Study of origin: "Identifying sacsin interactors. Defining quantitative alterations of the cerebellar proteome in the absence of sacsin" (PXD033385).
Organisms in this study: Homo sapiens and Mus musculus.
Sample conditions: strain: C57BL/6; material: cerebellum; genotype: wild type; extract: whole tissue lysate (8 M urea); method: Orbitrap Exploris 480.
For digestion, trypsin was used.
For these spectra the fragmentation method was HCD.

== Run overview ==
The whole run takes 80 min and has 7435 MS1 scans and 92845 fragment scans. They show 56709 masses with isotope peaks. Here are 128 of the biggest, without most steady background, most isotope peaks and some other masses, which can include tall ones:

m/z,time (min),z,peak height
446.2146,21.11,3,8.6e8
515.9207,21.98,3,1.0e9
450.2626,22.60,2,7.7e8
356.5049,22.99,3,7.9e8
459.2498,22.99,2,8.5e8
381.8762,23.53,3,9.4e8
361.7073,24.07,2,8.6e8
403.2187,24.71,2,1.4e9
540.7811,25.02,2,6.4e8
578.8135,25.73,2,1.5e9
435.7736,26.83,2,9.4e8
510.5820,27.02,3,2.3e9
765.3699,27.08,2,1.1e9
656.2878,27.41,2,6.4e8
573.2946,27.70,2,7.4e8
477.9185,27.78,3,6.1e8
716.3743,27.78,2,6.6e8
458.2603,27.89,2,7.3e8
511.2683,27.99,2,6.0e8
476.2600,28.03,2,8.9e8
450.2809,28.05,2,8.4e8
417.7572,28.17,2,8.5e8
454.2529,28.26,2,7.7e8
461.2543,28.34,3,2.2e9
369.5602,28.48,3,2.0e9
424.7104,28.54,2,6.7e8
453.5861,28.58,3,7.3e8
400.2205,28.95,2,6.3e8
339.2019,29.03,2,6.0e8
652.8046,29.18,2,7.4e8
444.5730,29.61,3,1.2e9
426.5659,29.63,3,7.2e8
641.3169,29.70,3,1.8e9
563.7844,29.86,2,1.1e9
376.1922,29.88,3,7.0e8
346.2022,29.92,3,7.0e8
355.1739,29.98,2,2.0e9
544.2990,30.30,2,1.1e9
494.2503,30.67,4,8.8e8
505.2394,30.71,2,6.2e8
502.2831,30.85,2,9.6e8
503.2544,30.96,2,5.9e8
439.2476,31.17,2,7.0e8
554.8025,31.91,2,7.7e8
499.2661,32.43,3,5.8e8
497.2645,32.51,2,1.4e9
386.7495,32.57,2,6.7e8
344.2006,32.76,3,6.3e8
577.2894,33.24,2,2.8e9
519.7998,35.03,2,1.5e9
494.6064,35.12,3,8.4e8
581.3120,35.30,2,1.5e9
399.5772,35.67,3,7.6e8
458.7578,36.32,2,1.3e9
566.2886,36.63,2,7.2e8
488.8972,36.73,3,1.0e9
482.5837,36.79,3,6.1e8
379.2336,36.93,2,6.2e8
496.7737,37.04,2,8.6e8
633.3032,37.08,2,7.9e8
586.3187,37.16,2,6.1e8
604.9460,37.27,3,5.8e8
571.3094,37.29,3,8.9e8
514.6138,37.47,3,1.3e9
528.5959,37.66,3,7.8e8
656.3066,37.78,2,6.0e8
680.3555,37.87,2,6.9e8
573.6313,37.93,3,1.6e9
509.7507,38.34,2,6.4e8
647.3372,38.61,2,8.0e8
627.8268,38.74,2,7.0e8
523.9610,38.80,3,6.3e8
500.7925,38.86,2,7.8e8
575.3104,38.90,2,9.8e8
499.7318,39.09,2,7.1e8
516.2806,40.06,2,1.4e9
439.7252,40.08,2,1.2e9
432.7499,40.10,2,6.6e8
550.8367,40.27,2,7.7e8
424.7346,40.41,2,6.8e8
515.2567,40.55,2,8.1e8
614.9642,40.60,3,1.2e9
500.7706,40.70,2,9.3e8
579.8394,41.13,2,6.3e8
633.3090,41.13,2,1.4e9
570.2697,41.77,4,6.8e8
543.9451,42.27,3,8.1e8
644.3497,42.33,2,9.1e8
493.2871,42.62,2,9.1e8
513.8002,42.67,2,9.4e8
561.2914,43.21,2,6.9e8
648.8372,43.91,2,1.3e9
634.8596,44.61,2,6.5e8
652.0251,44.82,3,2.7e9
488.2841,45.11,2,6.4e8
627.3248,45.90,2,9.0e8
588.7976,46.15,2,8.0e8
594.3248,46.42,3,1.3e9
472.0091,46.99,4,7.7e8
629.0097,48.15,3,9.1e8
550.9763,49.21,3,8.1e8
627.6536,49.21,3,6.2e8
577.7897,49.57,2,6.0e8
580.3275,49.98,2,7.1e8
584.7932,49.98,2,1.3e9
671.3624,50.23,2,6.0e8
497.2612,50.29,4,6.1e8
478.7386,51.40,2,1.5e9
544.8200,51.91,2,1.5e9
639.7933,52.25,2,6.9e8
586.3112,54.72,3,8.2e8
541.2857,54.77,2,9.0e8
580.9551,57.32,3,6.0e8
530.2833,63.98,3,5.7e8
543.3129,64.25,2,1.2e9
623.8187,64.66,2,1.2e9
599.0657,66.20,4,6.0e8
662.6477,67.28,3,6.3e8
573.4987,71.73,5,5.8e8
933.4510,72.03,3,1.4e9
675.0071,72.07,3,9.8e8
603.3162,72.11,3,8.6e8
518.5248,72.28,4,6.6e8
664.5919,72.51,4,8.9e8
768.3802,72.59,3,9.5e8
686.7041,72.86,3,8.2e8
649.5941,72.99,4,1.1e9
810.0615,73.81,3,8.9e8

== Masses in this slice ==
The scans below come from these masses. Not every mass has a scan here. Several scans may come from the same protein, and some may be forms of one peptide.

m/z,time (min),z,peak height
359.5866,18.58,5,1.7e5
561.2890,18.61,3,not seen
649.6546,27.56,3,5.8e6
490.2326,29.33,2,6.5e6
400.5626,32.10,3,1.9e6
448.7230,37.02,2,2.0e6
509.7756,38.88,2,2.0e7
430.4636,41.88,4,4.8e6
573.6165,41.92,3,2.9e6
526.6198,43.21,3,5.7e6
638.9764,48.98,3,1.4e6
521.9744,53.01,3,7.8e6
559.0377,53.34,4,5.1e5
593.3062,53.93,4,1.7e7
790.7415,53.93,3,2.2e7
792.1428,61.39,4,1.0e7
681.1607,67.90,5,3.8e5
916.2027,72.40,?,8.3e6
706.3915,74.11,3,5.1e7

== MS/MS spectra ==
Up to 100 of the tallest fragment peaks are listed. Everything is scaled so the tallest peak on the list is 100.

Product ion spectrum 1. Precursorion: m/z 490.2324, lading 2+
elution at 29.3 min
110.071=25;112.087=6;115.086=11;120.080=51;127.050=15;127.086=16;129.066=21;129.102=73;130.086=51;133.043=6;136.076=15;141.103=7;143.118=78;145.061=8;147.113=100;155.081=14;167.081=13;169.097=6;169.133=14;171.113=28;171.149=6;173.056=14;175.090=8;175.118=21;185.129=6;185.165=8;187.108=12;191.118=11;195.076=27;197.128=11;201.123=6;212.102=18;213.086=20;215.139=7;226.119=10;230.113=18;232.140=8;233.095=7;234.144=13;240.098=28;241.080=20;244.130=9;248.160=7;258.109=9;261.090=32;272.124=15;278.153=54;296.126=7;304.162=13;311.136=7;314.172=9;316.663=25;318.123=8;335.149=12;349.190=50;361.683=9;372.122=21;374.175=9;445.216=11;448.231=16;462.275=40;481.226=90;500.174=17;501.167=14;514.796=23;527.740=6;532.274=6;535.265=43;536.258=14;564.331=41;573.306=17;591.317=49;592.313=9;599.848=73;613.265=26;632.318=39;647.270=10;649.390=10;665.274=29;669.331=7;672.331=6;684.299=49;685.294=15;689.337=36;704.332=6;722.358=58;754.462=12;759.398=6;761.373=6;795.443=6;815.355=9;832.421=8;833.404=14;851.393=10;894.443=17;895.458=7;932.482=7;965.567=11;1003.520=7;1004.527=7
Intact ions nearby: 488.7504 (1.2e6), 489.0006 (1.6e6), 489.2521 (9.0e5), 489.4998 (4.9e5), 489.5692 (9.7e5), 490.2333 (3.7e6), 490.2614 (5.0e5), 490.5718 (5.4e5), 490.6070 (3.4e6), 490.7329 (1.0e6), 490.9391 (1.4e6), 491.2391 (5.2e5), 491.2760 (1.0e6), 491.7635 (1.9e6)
Proposed sequence: QEMELAMK
How sure: firm
Source protein: Protein RUFY3 (Rufy3, Q9D394)
Annotation: [(147.113, "y(1)+"), (278.153, "y(2)+"), (349.190, "y(3)+"), (462.275, "y(4)+"), (591.317, "y(5)+"), (722.358, "y(6)+"), (361.683, "y(6)++"), (851.393, "y(7)+"), (258.109, "b(2)+"), (129.102, "y(1)-H2O+"), (130.086, "y(1)-NH3+"), (573.306, "y(5)-H2O+"), (240.098, "b(2)-H2O+"), (241.080, "b(2)-NH3+"), (372.122, "b(3)-NH3+"), (501.167, "b(4)-NH3+"), (613.265, "b(5)-H2O+"), (684.299, "b(6)-H2O+"), (230.113, "a(2)+"), (481.226, "parent-H2O++"), (314.172, "internal ELA"), (374.175, "internal MEL")]

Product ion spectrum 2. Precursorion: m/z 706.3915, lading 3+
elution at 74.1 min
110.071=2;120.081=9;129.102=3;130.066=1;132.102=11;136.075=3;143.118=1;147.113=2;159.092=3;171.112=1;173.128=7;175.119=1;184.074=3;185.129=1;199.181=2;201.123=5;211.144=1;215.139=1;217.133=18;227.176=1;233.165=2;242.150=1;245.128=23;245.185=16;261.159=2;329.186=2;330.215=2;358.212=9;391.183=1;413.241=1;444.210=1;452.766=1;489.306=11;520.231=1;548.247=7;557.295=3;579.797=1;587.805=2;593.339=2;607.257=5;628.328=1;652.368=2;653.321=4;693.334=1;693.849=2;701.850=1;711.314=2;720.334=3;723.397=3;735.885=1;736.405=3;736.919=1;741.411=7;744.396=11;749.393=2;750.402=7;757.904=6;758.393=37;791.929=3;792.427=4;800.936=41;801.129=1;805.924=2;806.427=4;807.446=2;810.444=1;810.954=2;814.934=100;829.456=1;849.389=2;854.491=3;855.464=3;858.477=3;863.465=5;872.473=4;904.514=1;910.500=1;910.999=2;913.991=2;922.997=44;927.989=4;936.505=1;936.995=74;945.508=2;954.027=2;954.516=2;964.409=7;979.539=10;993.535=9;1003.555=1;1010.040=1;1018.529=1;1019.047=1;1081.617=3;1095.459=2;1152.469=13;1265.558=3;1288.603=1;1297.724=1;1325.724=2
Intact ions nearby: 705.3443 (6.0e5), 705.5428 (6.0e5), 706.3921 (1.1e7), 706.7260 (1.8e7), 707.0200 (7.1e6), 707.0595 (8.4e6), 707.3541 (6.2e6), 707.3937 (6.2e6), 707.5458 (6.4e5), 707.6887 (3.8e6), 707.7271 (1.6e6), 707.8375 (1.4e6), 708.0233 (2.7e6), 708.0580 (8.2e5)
Proposed sequence: EFRDYPPLRMPIIPFLL
How sure: firm
Source protein: Very-long-chain enoyl-CoA reductase (Tecr, Q9CY27)
Annotation: [(132.102, "y(1)+"), (245.185, "y(2)+"), (489.306, "y(4)+"), (548.247, "b(4)+"), (711.314, "b(5)+"), (587.805, "b(9)++"), (653.321, "b(10)++"), (701.850, "b(11)++"), (758.393, "b(12)++"), (814.934, "b(13)++"), (863.465, "b(14)++"), (936.995, "b(15)++"), (993.535, "b(16)++"), (227.176, "y(2)-H2O+"), (444.210, "b(7)-H2O++"), (1288.603, "b(10)-NH3+"), (693.334, "b(11)-NH3++"), (749.393, "b(12)-H2O++"), (805.924, "b(13)-H2O++"), (806.427, "b(13)-NH3++"), (927.989, "b(15)-H2O++"), (211.144, "internal PL"), (217.133, "internal PF-CO"), (233.165, "internal FL-CO"), (245.128, "internal PF"), (261.159, "internal FL"), (358.212, "internal IPF"), (120.081, "Imm-F"), (136.075, "Imm-Y")]
Another precursor seems to contribute: SLQDIIAILGMDELSEEDK (3+, m/z 707.02): y(1)+ 147.113, b(2)+ 201.123, y(3)+ 391.183, b(5)+ 557.295, y(5)+ 607.257, b(7)+ 741.411, y(7)+ 849.389, y(8)+ 964.409, y(10)+ 1152.469, y(11)+ 1265.558

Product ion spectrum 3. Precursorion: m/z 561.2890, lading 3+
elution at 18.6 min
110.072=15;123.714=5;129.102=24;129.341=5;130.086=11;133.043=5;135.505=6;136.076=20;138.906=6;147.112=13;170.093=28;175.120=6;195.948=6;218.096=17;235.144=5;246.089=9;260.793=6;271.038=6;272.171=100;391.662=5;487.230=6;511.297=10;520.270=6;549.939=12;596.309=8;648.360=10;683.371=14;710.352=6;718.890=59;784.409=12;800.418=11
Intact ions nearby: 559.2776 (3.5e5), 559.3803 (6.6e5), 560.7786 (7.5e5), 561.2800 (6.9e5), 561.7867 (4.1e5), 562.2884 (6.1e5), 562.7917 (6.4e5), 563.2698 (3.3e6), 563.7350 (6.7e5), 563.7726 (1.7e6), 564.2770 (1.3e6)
Proposed sequence: NMATRPYSIHAHGVK
How sure: good
Source protein: Ceruloplasmin (Cp, Q61147)
Annotation: [(147.112, "y(1)+"), (511.297, "y(5)+"), (648.360, "y(6)+"), (683.371, "y(12)++"), (718.890, "y(13)++"), (784.409, "y(14)++"), (246.089, "b(2)+"), (129.102, "y(1)-H2O+"), (130.086, "y(1)-NH3+"), (218.096, "a(2)+"), (110.072, "Imm-H"), (136.076, "Imm-Y")]

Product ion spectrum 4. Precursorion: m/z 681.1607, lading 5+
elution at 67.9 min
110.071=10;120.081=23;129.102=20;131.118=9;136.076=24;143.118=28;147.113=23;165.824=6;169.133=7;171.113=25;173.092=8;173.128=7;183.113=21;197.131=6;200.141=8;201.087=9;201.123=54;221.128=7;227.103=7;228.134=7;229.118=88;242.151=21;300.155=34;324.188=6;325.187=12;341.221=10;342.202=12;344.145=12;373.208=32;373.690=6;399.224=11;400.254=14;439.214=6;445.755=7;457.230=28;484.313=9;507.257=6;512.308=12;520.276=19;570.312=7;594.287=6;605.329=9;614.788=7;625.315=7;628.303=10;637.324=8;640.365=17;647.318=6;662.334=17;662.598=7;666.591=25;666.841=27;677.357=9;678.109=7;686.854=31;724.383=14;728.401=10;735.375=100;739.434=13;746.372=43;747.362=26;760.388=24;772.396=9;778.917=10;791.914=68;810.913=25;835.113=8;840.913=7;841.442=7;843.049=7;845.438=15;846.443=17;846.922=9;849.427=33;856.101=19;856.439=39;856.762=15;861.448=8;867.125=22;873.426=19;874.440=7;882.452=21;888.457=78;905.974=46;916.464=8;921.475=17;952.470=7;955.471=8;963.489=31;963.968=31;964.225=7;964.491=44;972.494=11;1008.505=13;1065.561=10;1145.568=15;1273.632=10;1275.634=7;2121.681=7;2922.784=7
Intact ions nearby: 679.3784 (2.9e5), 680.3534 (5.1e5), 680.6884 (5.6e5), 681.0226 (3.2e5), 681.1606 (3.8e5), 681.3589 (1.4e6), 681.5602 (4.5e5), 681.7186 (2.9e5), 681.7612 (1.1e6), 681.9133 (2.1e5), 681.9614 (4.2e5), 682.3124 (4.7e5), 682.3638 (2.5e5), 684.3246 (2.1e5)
Proposed sequence: VAEVLQVPPMRVYEVATFYTM[Oxidation]YNRKPVGK
How sure: firm
Source protein: NADH dehydrogenase [ubiquinone] flavoprotein 2, mitochondrial (Ndufv2, Q9D6J6)
Annotation: [(147.113, "y(1)+"), (400.254, "y(4)+"), (605.329, "y(10)++"), (686.854, "y(11)++"), (760.388, "y(12)++"), (507.257, "y(12)+++"), (810.913, "y(13)++"), (856.101, "y(21)+++"), (888.457, "y(22)+++"), (921.475, "y(23)+++"), (171.113, "b(2)+"), (300.155, "b(3)+"), (399.224, "b(4)+"), (512.308, "b(5)+"), (640.365, "b(6)+"), (739.434, "b(7)+"), (129.102, "y(1)-H2O+"), (778.917, "y(13)-CH4SO++"), (143.118, "a(2)+"), (484.313, "a(5)+"), (325.187, "internal QVP"), (341.221, "internal VLQ"), (120.081, "Imm-F"), (136.076, "Imm-Y"), (856.439, "y(21)+++ isotope")]
Another precursor seems to contribute: LDLDIPVQHYVPEFPEK (3+, m/z 680.35): b(2)+ 229.118, b(3)+ 342.202, y(3)+ 373.208, b(4)+ 457.230, y(4)+ 520.276, b(5)+ 570.312, y(6)+ 746.372, y(7)+ 845.438, y(8)+ 1008.505, y(9)+ 1145.568

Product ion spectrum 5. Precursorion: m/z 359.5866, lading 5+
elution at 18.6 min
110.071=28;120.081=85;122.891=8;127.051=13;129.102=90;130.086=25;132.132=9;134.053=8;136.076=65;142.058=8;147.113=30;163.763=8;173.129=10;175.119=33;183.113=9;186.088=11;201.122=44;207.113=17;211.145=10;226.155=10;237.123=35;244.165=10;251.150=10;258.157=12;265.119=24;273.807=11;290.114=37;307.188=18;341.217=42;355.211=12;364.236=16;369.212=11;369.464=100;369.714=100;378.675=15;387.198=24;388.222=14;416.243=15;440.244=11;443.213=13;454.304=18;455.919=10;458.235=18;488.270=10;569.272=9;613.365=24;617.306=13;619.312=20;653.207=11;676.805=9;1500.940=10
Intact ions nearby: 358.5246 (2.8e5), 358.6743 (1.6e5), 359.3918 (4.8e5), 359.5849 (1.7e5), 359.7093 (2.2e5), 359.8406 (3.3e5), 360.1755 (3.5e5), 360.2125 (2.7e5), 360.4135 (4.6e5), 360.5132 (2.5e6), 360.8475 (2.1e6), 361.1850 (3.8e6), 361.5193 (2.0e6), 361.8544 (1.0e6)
Proposed sequence: not identified

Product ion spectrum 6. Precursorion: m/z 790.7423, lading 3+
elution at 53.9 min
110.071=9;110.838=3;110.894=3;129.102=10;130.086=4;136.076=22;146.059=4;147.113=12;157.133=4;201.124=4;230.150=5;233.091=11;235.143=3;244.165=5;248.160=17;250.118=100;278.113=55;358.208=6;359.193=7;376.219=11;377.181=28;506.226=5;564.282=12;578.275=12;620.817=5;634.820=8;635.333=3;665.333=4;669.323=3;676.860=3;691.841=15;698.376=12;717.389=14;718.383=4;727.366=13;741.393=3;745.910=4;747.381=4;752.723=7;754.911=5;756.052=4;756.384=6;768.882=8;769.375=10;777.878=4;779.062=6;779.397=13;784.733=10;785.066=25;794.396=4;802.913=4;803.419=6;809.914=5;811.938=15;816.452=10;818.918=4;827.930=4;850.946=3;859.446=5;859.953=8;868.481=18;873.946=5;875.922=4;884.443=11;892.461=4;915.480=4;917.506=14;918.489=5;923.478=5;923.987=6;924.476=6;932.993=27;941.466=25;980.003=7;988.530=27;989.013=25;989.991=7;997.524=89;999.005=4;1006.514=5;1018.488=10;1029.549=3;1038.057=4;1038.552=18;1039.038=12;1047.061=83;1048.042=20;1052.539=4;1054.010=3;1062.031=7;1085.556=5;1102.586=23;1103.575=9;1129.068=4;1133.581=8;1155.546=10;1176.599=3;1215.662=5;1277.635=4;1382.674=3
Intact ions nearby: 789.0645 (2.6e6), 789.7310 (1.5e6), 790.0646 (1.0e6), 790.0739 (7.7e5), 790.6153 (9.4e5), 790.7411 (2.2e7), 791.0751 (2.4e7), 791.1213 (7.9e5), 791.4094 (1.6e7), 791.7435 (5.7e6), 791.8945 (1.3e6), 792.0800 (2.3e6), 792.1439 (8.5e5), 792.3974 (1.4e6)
Proposed sequence: NYVEELNRHLNATVNNLQTK
How sure: firm
Source protein: Protein RUFY3 (Rufy3, Q9D394)
Annotation: [(147.113, "y(1)+"), (248.160, "y(2)+"), (376.219, "y(3)+"), (717.389, "y(6)+"), (359.193, "y(6)++"), (816.452, "y(7)+"), (917.506, "y(8)+"), (988.530, "y(9)+"), (1102.586, "y(10)+"), (1215.662, "y(11)+"), (676.860, "y(12)++"), (754.911, "y(13)++"), (811.938, "y(14)++"), (868.481, "y(15)++"), (932.993, "y(16)++"), (997.524, "y(17)++"), (1047.061, "y(18)++"), (698.376, "y(18)+++"), (752.723, "y(19)+++"), (278.113, "b(2)+"), (377.181, "b(3)+"), (506.226, "b(4)+"), (1018.488, "b(8)+"), (1155.546, "b(9)+"), (578.275, "b(9)++"), (634.820, "b(10)++"), (1382.674, "b(11)+"), (691.841, "b(11)++"), (727.366, "b(12)++"), (777.878, "b(13)++"), (884.443, "b(15)++"), (941.466, "b(16)++"), (1062.031, "b(18)++"), (129.102, "y(1)-H2O+"), (130.086, "y(1)-NH3+"), (230.150, "y(2)-H2O+"), (358.208, "y(3)-H2O+"), (1085.556, "y(10)-NH3+"), (745.910, "y(13)-H2O++"), (803.419, "y(14)-NH3++"), (859.953, "y(15)-NH3++"), (923.987, "y(16)-H2O++"), (924.476, "y(16)-NH3++"), (1038.057, "y(18)-H2O++"), (1038.552, "y(18)-NH3++"), (768.882, "b(13)-H2O++"), (769.375, "b(13)-NH3++"), (818.918, "b(14)-NH3++"), (875.922, "b(15)-NH3++"), (989.013, "b(17)-H2O++"), (250.118, "a(2)+"), (784.733, "parent-H2O+++"), (785.066, "parent-NH3+++"), (201.124, "internal TV"), (110.071, "Imm-H"), (136.076, "Imm-Y")]

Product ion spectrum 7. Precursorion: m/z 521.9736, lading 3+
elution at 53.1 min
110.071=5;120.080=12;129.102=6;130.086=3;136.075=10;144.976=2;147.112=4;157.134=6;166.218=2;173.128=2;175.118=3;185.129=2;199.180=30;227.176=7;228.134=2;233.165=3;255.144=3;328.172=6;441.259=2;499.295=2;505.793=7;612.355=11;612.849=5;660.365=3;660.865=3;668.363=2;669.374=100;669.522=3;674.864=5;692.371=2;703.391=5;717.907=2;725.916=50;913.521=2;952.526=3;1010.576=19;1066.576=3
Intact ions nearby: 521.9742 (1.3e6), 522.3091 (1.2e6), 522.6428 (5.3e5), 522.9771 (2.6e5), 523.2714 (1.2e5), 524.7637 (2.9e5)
Proposed sequence: ILNGRPPLGFLNPR
How sure: firm
Source protein: Tripeptidyl-peptidase 1 (Tpp1, O89023)
Annotation: [(175.118, "y(1)+"), (499.295, "y(4)+"), (703.391, "y(6)+"), (913.521, "y(8)+"), (1010.576, "y(9)+"), (505.793, "y(9)++"), (612.355, "y(11)++"), (669.374, "y(12)++"), (725.916, "y(13)++"), (227.176, "b(2)+"), (255.144, "y(2)-NH3+"), (660.865, "y(12)-NH3++"), (199.180, "a(2)+"), (228.134, "internal LN"), (328.172, "internal NGR"), (441.259, "internal LNGR"), (120.080, "Imm-F")]

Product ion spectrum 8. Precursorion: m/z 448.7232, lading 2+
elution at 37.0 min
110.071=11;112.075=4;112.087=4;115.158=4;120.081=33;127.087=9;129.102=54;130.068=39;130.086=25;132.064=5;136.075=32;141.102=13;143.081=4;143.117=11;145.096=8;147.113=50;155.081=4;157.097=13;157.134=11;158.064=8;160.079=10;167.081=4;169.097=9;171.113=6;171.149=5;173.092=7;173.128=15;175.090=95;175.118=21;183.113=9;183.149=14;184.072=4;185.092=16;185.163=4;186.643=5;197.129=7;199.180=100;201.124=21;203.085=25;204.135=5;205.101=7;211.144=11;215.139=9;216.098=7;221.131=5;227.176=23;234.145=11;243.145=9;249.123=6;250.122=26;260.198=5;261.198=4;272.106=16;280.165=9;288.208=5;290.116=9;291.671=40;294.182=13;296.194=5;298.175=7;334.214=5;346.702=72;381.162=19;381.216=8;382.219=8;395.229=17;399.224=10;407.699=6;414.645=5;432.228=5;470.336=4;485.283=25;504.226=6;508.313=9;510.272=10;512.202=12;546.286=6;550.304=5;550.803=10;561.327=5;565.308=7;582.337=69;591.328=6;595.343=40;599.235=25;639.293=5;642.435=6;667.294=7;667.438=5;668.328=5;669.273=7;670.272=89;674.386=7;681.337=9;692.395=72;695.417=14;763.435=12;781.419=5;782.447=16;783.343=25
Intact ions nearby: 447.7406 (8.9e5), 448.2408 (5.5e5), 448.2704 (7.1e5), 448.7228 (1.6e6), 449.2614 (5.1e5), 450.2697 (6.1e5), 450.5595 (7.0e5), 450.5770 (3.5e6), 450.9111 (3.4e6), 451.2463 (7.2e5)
Proposed sequence: LLASMMCK
How sure: firm
Source protein: Phosphoribosyl pyrophosphate synthase-associated protein 2 (Prpsap2, Q8R574)
Annotation: [(147.113, "y(1)+"), (250.122, "y(2)+"), (381.162, "y(3)+"), (512.202, "y(4)+"), (599.235, "y(5)+"), (670.272, "y(6)+"), (227.176, "b(2)+"), (129.102, "y(1)-H2O+"), (130.086, "y(1)-NH3+"), (199.180, "a(2)+"), (272.106, "internal ASM-H2O"), (290.116, "internal ASM")]

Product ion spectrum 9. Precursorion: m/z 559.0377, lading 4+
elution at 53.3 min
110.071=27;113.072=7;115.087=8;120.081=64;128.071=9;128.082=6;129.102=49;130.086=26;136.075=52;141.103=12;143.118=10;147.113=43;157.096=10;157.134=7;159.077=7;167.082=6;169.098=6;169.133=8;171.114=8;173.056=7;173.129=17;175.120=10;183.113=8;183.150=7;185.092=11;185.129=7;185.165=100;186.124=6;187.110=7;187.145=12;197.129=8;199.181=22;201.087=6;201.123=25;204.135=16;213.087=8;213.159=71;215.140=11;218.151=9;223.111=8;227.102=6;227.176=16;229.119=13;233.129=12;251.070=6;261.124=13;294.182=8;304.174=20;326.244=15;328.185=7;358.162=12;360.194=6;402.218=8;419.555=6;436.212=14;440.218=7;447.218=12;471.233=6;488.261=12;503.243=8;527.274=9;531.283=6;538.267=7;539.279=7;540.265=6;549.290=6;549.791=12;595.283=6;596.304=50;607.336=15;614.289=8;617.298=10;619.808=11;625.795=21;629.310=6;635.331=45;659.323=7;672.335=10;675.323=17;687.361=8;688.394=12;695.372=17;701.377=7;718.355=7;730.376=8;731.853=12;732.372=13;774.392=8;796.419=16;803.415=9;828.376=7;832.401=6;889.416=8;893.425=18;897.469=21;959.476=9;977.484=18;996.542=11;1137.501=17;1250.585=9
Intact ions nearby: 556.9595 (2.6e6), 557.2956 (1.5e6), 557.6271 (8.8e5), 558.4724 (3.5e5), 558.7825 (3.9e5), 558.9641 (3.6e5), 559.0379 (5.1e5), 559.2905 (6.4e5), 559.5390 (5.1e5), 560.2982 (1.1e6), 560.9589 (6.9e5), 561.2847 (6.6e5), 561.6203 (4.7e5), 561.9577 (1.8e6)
Proposed sequence: FRPSFPASSPYVTTVGGTSFK
How sure: firm
Source protein: Tripeptidyl-peptidase 1 (Tpp1, O89023)
Annotation: [(147.113, "y(1)+"), (294.182, "y(2)+"), (539.279, "y(5)+"), (596.304, "y(6)+"), (695.372, "y(7)+"), (796.419, "y(8)+"), (897.469, "y(9)+"), (996.542, "y(10)+"), (672.335, "y(13)++"), (304.174, "b(2)+"), (488.261, "b(4)+"), (635.331, "b(5)+"), (732.372, "b(6)+"), (803.415, "b(7)+"), (402.218, "b(7)++"), (977.484, "b(9)+"), (129.102, "y(1)-H2O+"), (130.086, "y(1)-NH3+"), (471.233, "b(4)-NH3+"), (959.476, "b(9)-H2O+"), (607.336, "a(5)+"), (360.194, "internal PYV"), (120.081, "Imm-F"), (136.075, "Imm-Y")]

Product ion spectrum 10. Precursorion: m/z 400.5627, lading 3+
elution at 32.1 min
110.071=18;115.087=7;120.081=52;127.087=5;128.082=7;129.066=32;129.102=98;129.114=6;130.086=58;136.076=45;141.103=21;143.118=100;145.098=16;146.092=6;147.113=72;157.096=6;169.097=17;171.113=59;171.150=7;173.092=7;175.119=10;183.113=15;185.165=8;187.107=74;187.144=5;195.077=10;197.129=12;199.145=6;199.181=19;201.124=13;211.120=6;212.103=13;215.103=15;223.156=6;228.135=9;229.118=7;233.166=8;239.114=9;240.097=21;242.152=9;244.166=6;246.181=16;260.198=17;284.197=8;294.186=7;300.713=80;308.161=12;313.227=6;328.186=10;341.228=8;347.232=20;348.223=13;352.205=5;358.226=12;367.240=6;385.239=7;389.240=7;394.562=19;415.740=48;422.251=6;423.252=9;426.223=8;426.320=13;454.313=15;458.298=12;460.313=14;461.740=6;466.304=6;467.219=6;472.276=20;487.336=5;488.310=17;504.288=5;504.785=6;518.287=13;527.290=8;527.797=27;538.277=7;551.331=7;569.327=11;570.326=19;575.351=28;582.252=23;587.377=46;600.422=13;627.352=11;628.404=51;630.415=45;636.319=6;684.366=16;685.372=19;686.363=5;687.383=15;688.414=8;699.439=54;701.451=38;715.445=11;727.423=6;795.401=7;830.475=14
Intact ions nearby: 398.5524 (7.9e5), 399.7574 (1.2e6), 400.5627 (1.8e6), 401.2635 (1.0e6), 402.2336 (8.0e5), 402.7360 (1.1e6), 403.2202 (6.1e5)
Proposed sequence: QQLDDLRALK
How sure: firm
Source protein: Protein RUFY3 (Rufy3, Q9D394)
Annotation: [(147.113, "y(1)+"), (260.198, "y(2)+"), (487.336, "y(4)+"), (600.422, "y(5)+"), (300.713, "y(5)++"), (715.445, "y(6)+"), (358.226, "y(6)++"), (830.475, "y(7)+"), (415.740, "y(7)++"), (472.276, "y(8)++"), (527.290, "b(9)++"), (129.102, "y(1)-H2O+"), (130.086, "y(1)-NH3+"), (527.797, "y(9)-NH3++"), (239.114, "b(2)-H2O+"), (240.097, "b(2)-NH3+"), (467.219, "b(4)-H2O+"), (582.252, "b(5)-H2O+"), (426.223, "b(7)-H2O++"), (461.740, "b(8)-H2O++"), (518.287, "b(9)-H2O++"), (394.562, "parent-H2O+++"), (341.228, "internal LRA"), (454.313, "internal LRAL"), (129.114, "Imm-R")]

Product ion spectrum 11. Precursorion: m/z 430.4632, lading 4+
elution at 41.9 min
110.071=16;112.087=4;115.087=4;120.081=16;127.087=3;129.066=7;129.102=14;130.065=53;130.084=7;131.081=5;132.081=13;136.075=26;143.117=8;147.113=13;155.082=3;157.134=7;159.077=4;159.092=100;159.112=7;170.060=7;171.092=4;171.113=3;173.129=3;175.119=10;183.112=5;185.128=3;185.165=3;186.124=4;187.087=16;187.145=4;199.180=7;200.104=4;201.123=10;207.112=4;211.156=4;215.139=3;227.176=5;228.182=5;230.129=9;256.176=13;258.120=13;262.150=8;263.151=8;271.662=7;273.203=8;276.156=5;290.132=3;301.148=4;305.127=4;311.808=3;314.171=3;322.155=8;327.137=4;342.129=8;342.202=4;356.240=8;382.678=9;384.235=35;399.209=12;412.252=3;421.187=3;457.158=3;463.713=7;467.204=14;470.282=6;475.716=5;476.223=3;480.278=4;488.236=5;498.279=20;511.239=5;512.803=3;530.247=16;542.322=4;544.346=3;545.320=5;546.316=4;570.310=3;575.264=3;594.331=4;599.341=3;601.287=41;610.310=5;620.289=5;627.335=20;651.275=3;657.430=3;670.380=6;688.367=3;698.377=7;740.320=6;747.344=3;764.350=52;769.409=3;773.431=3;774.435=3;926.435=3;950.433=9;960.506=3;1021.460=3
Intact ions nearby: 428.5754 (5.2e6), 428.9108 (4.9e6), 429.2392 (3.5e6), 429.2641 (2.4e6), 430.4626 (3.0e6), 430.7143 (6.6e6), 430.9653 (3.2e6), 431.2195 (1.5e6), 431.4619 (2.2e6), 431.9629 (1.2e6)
Proposed sequence: RVQWGAAWYAMHSR
How sure: firm
Source protein: Solute carrier family 7 member 14 (Slc7a14, Q8BXR1)
Annotation: [(175.119, "y(1)+"), (262.150, "y(2)+"), (399.209, "y(3)+"), (530.247, "y(4)+"), (601.287, "y(5)+"), (301.148, "y(5)++"), (764.350, "y(6)+"), (382.678, "y(6)++"), (950.433, "y(7)+"), (475.716, "y(7)++"), (1021.460, "y(8)+"), (511.239, "y(8)++"), (575.264, "y(10)++"), (256.176, "b(2)+"), (384.235, "b(3)+"), (570.310, "b(4)+"), (627.335, "b(5)+"), (314.171, "b(5)++"), (698.377, "b(6)+"), (769.409, "b(7)+"), (467.204, "y(7)-NH3++"), (120.081, "b(2)-NH3++"), (610.310, "b(5)-NH3+"), (228.182, "a(2)+"), (356.240, "a(3)+"), (542.322, "a(4)+"), (599.341, "a(5)+"), (670.380, "a(6)+"), (129.066, "internal GA"), (200.104, "internal GAA"), (421.187, "internal AWY"), (110.071, "Imm-H"), (112.087, "Imm-R-NH3"), (136.075, "Imm-Y"), (159.092, "Imm-W")]

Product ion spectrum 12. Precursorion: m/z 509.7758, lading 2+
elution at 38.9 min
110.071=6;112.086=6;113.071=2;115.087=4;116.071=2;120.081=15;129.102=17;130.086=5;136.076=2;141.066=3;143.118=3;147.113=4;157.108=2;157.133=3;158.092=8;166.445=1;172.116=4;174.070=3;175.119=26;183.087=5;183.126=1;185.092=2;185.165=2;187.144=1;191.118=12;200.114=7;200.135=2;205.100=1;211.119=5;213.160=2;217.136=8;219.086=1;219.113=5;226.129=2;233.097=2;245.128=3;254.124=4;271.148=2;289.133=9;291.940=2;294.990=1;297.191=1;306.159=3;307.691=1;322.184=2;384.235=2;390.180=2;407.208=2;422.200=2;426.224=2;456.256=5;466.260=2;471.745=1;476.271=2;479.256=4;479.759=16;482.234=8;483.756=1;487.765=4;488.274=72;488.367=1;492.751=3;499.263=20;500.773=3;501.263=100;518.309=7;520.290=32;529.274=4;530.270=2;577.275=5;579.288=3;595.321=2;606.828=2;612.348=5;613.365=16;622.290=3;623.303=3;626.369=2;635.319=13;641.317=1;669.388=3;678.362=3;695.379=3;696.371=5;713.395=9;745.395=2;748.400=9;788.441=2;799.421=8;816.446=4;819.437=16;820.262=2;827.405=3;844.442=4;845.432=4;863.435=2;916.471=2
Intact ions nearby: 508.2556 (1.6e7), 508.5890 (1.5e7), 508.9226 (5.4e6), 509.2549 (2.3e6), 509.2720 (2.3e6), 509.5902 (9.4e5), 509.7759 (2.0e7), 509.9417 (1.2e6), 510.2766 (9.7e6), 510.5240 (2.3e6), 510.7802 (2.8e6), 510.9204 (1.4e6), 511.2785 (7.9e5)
Proposed sequence: [Carbamyl]-RALDLTMR
How sure: good
Source protein: Cytochrome b-c1 complex subunit 7 (Uqcrb, Q9D855)
Annotation: [(175.119, "y(1)+"), (306.159, "y(2)+"), (407.208, "y(3)+"), (520.290, "y(4)+"), (635.319, "y(5)+"), (748.400, "y(6)+"), (819.437, "y(7)+"), (200.114, "b(1)+"), (384.235, "b(3)+"), (499.263, "b(4)+"), (612.348, "b(5)+"), (713.395, "b(6)+"), (844.442, "b(7)+"), (157.108, "y(1)-H2O+"), (158.092, "y(1)-NH3+"), (289.133, "y(2)-NH3+"), (390.180, "y(3)-NH3+"), (254.124, "b(2)-NH3+"), (482.234, "b(4)-NH3+"), (595.321, "b(5)-NH3+"), (695.379, "b(6)-H2O+"), (696.371, "b(6)-NH3+"), (827.405, "b(7)-NH3+"), (816.446, "a(7)+"), (500.773, "parent-H2O++"), (501.263, "parent-NH3++"), (205.100, "internal TM-CO"), (233.097, "internal TM"), (112.086, "Imm-R-NH3")]

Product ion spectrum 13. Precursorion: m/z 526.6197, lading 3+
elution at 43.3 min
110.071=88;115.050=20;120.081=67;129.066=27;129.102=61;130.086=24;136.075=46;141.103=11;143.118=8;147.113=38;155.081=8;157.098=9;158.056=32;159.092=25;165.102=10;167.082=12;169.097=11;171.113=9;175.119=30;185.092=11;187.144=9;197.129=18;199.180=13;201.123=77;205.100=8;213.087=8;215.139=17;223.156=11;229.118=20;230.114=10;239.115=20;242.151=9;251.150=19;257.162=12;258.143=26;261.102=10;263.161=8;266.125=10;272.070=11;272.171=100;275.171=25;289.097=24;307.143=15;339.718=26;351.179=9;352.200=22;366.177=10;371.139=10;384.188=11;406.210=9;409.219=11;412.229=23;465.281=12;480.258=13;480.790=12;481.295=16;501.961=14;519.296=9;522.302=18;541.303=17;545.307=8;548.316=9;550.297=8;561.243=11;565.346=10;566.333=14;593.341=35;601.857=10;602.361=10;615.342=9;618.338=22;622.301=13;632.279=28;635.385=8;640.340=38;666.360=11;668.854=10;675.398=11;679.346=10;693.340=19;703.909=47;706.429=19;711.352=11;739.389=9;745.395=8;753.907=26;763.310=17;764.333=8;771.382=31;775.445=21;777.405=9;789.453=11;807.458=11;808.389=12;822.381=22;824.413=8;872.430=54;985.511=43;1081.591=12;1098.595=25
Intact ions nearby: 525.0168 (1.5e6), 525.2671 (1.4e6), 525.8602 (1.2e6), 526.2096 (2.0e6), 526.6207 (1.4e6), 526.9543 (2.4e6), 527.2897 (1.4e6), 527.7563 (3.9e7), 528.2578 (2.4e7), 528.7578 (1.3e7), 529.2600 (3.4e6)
Proposed sequence: AGLTHIITMDLHQK
How sure: tentative
Alternatives: AGLTHLITMDLHQK [tentative]
Source protein: Phosphoribosyl pyrophosphate synthase-associated protein 2 (Prpsap2, Q8R574) (or a close relative)
Annotation (first sequence): [(147.113, "y(1)+"), (275.171, "y(2)+"), (412.229, "y(3)+"), (263.161, "y(4)++"), (640.340, "y(5)+"), (771.382, "y(6)+"), (872.430, "y(7)+"), (985.511, "y(8)+"), (1098.595, "y(9)+"), (618.338, "y(10)++"), (668.854, "y(11)++"), (753.907, "y(13)++"), (129.066, "b(2)+"), (242.151, "b(3)+"), (480.258, "b(5)+"), (593.341, "b(6)+"), (706.429, "b(7)+"), (129.102, "y(1)-H2O+"), (130.086, "y(1)-NH3+"), (257.162, "y(2)-H2O+"), (258.143, "y(2)-NH3+"), (745.395, "y(13)-NH3++"), (789.453, "b(8)-H2O+"), (565.346, "a(6)+"), (352.200, "internal LTH"), (366.177, "internal DLH"), (409.219, "internal GLTH"), (465.281, "internal LTHI"), (110.071, "Imm-H")]

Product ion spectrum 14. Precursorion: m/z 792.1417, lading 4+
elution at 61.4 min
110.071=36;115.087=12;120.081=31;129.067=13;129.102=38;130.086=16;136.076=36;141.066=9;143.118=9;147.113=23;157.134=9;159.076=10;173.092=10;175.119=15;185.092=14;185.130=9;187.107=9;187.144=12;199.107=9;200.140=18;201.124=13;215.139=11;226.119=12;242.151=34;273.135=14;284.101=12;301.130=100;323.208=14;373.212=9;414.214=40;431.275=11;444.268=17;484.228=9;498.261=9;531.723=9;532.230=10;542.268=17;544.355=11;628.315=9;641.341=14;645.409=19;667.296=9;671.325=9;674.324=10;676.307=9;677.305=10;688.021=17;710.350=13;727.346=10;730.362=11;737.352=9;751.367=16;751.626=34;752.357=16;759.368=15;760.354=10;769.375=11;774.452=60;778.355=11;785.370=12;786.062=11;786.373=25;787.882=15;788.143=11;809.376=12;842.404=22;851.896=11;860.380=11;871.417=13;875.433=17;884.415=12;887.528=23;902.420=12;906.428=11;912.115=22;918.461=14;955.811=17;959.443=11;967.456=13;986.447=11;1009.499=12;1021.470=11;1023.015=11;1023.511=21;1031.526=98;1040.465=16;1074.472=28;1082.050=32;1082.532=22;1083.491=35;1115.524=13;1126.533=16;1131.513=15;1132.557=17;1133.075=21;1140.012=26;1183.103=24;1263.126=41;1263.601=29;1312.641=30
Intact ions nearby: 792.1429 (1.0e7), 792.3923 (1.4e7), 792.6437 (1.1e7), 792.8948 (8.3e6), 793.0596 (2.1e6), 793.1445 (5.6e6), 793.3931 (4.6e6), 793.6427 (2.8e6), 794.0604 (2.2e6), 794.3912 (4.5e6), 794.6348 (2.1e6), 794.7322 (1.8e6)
Proposed sequence: YHIQVC[Carbamidomethyl]TTTPC[Carbamidomethyl]MLRDSDSILETLQRK
How sure: firm
Source protein: NADH dehydrogenase [ubiquinone] flavoprotein 2, mitochondrial (Ndufv2, Q9D6J6)
Annotation: [(147.113, "y(1)+"), (431.275, "y(3)+"), (544.355, "y(4)+"), (645.409, "y(5)+"), (323.208, "y(5)++"), (774.452, "y(6)+"), (887.528, "y(7)+"), (444.268, "y(7)++"), (1031.526, "y(17)++"), (688.021, "y(17)+++"), (1082.050, "y(18)++"), (1132.557, "y(19)++"), (1183.103, "y(20)++"), (1263.126, "y(21)++"), (842.404, "y(21)+++"), (1312.641, "y(22)++"), (875.433, "y(22)+++"), (955.811, "y(24)+++"), (301.130, "b(2)+"), (414.214, "b(3)+"), (542.268, "b(4)+"), (641.341, "b(5)+"), (902.420, "b(7)+"), (1083.491, "b(18)++"), (1140.012, "b(19)++"), (760.354, "b(19)+++"), (129.102, "y(1)-H2O+"), (130.086, "y(1)-NH3+"), (1023.015, "y(17)-NH3++"), (884.415, "b(7)-H2O+"), (986.447, "b(8)-NH3+"), (1074.472, "b(18)-H2O++"), (1131.513, "b(19)-NH3++"), (273.135, "a(2)+"), (787.882, "parent-NH3++++"), (187.144, "internal TL-CO"), (199.107, "internal TP"), (201.124, "internal SI"), (215.139, "internal TL"), (242.151, "internal IQ"), (110.071, "Imm-H"), (136.076, "Imm-Y"), (1023.511, "y(17)-NH3++ isotope")]

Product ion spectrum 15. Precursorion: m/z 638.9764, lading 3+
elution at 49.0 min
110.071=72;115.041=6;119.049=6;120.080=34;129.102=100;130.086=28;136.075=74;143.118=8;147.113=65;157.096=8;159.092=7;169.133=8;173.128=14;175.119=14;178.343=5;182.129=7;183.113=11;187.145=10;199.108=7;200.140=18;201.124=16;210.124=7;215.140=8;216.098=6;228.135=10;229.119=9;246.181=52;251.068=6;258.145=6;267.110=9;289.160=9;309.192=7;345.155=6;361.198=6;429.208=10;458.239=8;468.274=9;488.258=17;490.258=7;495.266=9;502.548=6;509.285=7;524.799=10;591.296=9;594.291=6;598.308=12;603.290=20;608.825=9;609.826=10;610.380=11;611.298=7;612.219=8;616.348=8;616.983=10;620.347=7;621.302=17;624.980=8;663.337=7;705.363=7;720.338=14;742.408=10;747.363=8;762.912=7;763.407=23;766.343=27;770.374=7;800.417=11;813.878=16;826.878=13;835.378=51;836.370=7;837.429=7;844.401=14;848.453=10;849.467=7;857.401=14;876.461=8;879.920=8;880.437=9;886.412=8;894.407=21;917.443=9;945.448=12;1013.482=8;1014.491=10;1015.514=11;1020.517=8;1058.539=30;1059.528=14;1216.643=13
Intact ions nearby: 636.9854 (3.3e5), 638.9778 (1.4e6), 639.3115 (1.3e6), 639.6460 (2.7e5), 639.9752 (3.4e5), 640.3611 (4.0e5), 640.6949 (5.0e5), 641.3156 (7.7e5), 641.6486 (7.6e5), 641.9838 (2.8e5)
Proposed sequence: [Carbamyl]-LGLMRDDTLHETEDVK
How sure: good
Source protein: Cytochrome b-c1 complex subunit 7 (Uqcrb, Q9D855)
Annotation: [(147.113, "y(1)+"), (246.181, "y(2)+"), (490.258, "y(4)+"), (591.296, "y(5)+"), (720.338, "y(6)+"), (857.401, "y(7)+"), (429.208, "y(7)++"), (879.920, "y(15)++"), (157.096, "b(1)+"), (458.239, "b(4)+"), (844.401, "b(7)+"), (945.448, "b(8)+"), (1058.539, "b(9)+"), (598.308, "b(10)++"), (835.378, "b(14)++"), (130.086, "y(1)-NH3+"), (309.192, "b(3)-H2O+"), (826.878, "b(14)-NH3++"), (129.102, "a(1)+"), (187.145, "internal TL-CO"), (215.140, "internal TL"), (267.110, "internal HE"), (110.071, "Imm-H")]

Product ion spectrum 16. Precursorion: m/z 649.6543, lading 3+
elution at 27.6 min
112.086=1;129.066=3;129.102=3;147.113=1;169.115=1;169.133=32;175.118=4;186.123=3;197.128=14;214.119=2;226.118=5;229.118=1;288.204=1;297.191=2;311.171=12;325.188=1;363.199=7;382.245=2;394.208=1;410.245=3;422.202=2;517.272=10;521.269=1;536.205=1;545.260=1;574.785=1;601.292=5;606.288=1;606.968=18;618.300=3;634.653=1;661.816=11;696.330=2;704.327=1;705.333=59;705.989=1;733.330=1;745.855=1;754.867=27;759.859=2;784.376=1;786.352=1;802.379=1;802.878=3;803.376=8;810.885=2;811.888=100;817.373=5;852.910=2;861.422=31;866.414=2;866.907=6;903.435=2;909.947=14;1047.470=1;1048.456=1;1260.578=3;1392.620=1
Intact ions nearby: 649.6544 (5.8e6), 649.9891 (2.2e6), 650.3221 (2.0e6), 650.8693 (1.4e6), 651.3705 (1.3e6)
Proposed sequence: GAPVNVSSSDLTGRQDTSR
How sure: firm
Source protein: Casein kinase I isoform delta (Csnk1d, Q9DC28)
Annotation: [(175.118, "y(1)+"), (363.199, "y(3)+"), (606.288, "y(5)+"), (517.272, "y(9)++"), (574.785, "y(10)++"), (618.300, "y(11)++"), (661.816, "y(12)++"), (705.333, "y(13)++"), (754.867, "y(14)++"), (811.888, "y(15)++"), (861.422, "y(16)++"), (909.947, "y(17)++"), (606.968, "y(17)+++"), (129.066, "b(2)+"), (226.118, "b(3)+"), (325.188, "b(4)+"), (802.379, "y(7)-NH3+"), (903.435, "y(8)-NH3+"), (1392.620, "y(13)-NH3+"), (696.330, "y(13)-H2O++"), (745.855, "y(14)-H2O++"), (802.878, "y(15)-H2O++"), (803.376, "y(15)-NH3++"), (852.910, "y(16)-NH3++"), (422.202, "b(5)-NH3+"), (521.269, "b(6)-NH3+"), (784.376, "b(16)-NH3++"), (297.191, "a(4)+"), (169.133, "internal PV-CO"), (186.123, "internal VN-CO"), (197.128, "internal PV"), (214.119, "internal VN"), (229.118, "internal DL"), (311.171, "internal PVN"), (112.086, "Imm-R-NH3")]

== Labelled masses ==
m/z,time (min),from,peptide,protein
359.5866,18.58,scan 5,unlabelled,-
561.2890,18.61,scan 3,NMATRPYSIHAHGVK,Cp
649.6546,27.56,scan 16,GAPVNVSSSDLTGRQDTSR,Csnk1d
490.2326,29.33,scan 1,QEMELAMK,Rufy3
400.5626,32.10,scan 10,QQLDDLRALK,Rufy3
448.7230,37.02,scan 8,LLASMMCK,Prpsap2
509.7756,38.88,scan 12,[Carbamyl]-RALDLTMR,Uqcrb
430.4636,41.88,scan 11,RVQWGAAWYAMHSR,Slc7a14
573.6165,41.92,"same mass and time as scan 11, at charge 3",RVQWGAAWYAMHSR,Slc7a14
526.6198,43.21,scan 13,AGLTHIITMDLHQK (I or L uncertain),Prpsap2 (or a close relative)
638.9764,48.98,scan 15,[Carbamyl]-LGLMRDDTLHETEDVK,Uqcrb
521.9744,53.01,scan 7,ILNGRPPLGFLNPR,Tpp1
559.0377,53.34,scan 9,FRPSFPASSPYVTTVGGTSFK,Tpp1
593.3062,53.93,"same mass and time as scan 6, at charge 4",NYVEELNRHLNATVNNLQTK,Rufy3
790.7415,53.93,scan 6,NYVEELNRHLNATVNNLQTK,Rufy3
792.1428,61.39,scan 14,YHIQVC[Carbamidomethyl]TTTPC[Carbamidomethyl]MLRDSDSILETLQRK,Ndufv2
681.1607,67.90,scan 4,VAEVLQVPPMRVYEVATFYTM[Oxidation]YNRKPVGK,Ndufv2
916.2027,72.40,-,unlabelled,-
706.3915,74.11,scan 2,EFRDYPPLRMPIIPFLL,Tecr

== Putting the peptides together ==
- Scans 1, 6 and 10: 3 peptides of Protein RUFY3 (Rufy3, Q9D394). These scans cover residues 265-284, 371-378 and 396-405 of its 469 residues.
- Scans 4 and 14: 2 peptides of NADH dehydrogenase [ubiquinone] flavoprotein 2, mitochondrial (Ndufv2, Q9D6J6). These scans cover residues 100-154 of its 248 residues.
- Scans 7 and 9: 2 peptides of Tripeptidyl-peptidase 1 (Tpp1, O89023). These scans cover residues 373-393 and 492-505 of its 562 residues.
- Scans 8 and 13: 2 peptides of Phosphoribosyl pyrophosphate synthase-associated protein 2 (Prpsap2, Q8R574). These scans cover residues 129-150 of its 369 residues. 1 of the peptides could also come from a close relative.
- Scans 12 and 15: 2 peptides of Cytochrome b-c1 complex subunit 7 (Uqcrb, Q9D855). These scans cover residues 30-45 and 65-72 of its 111 residues.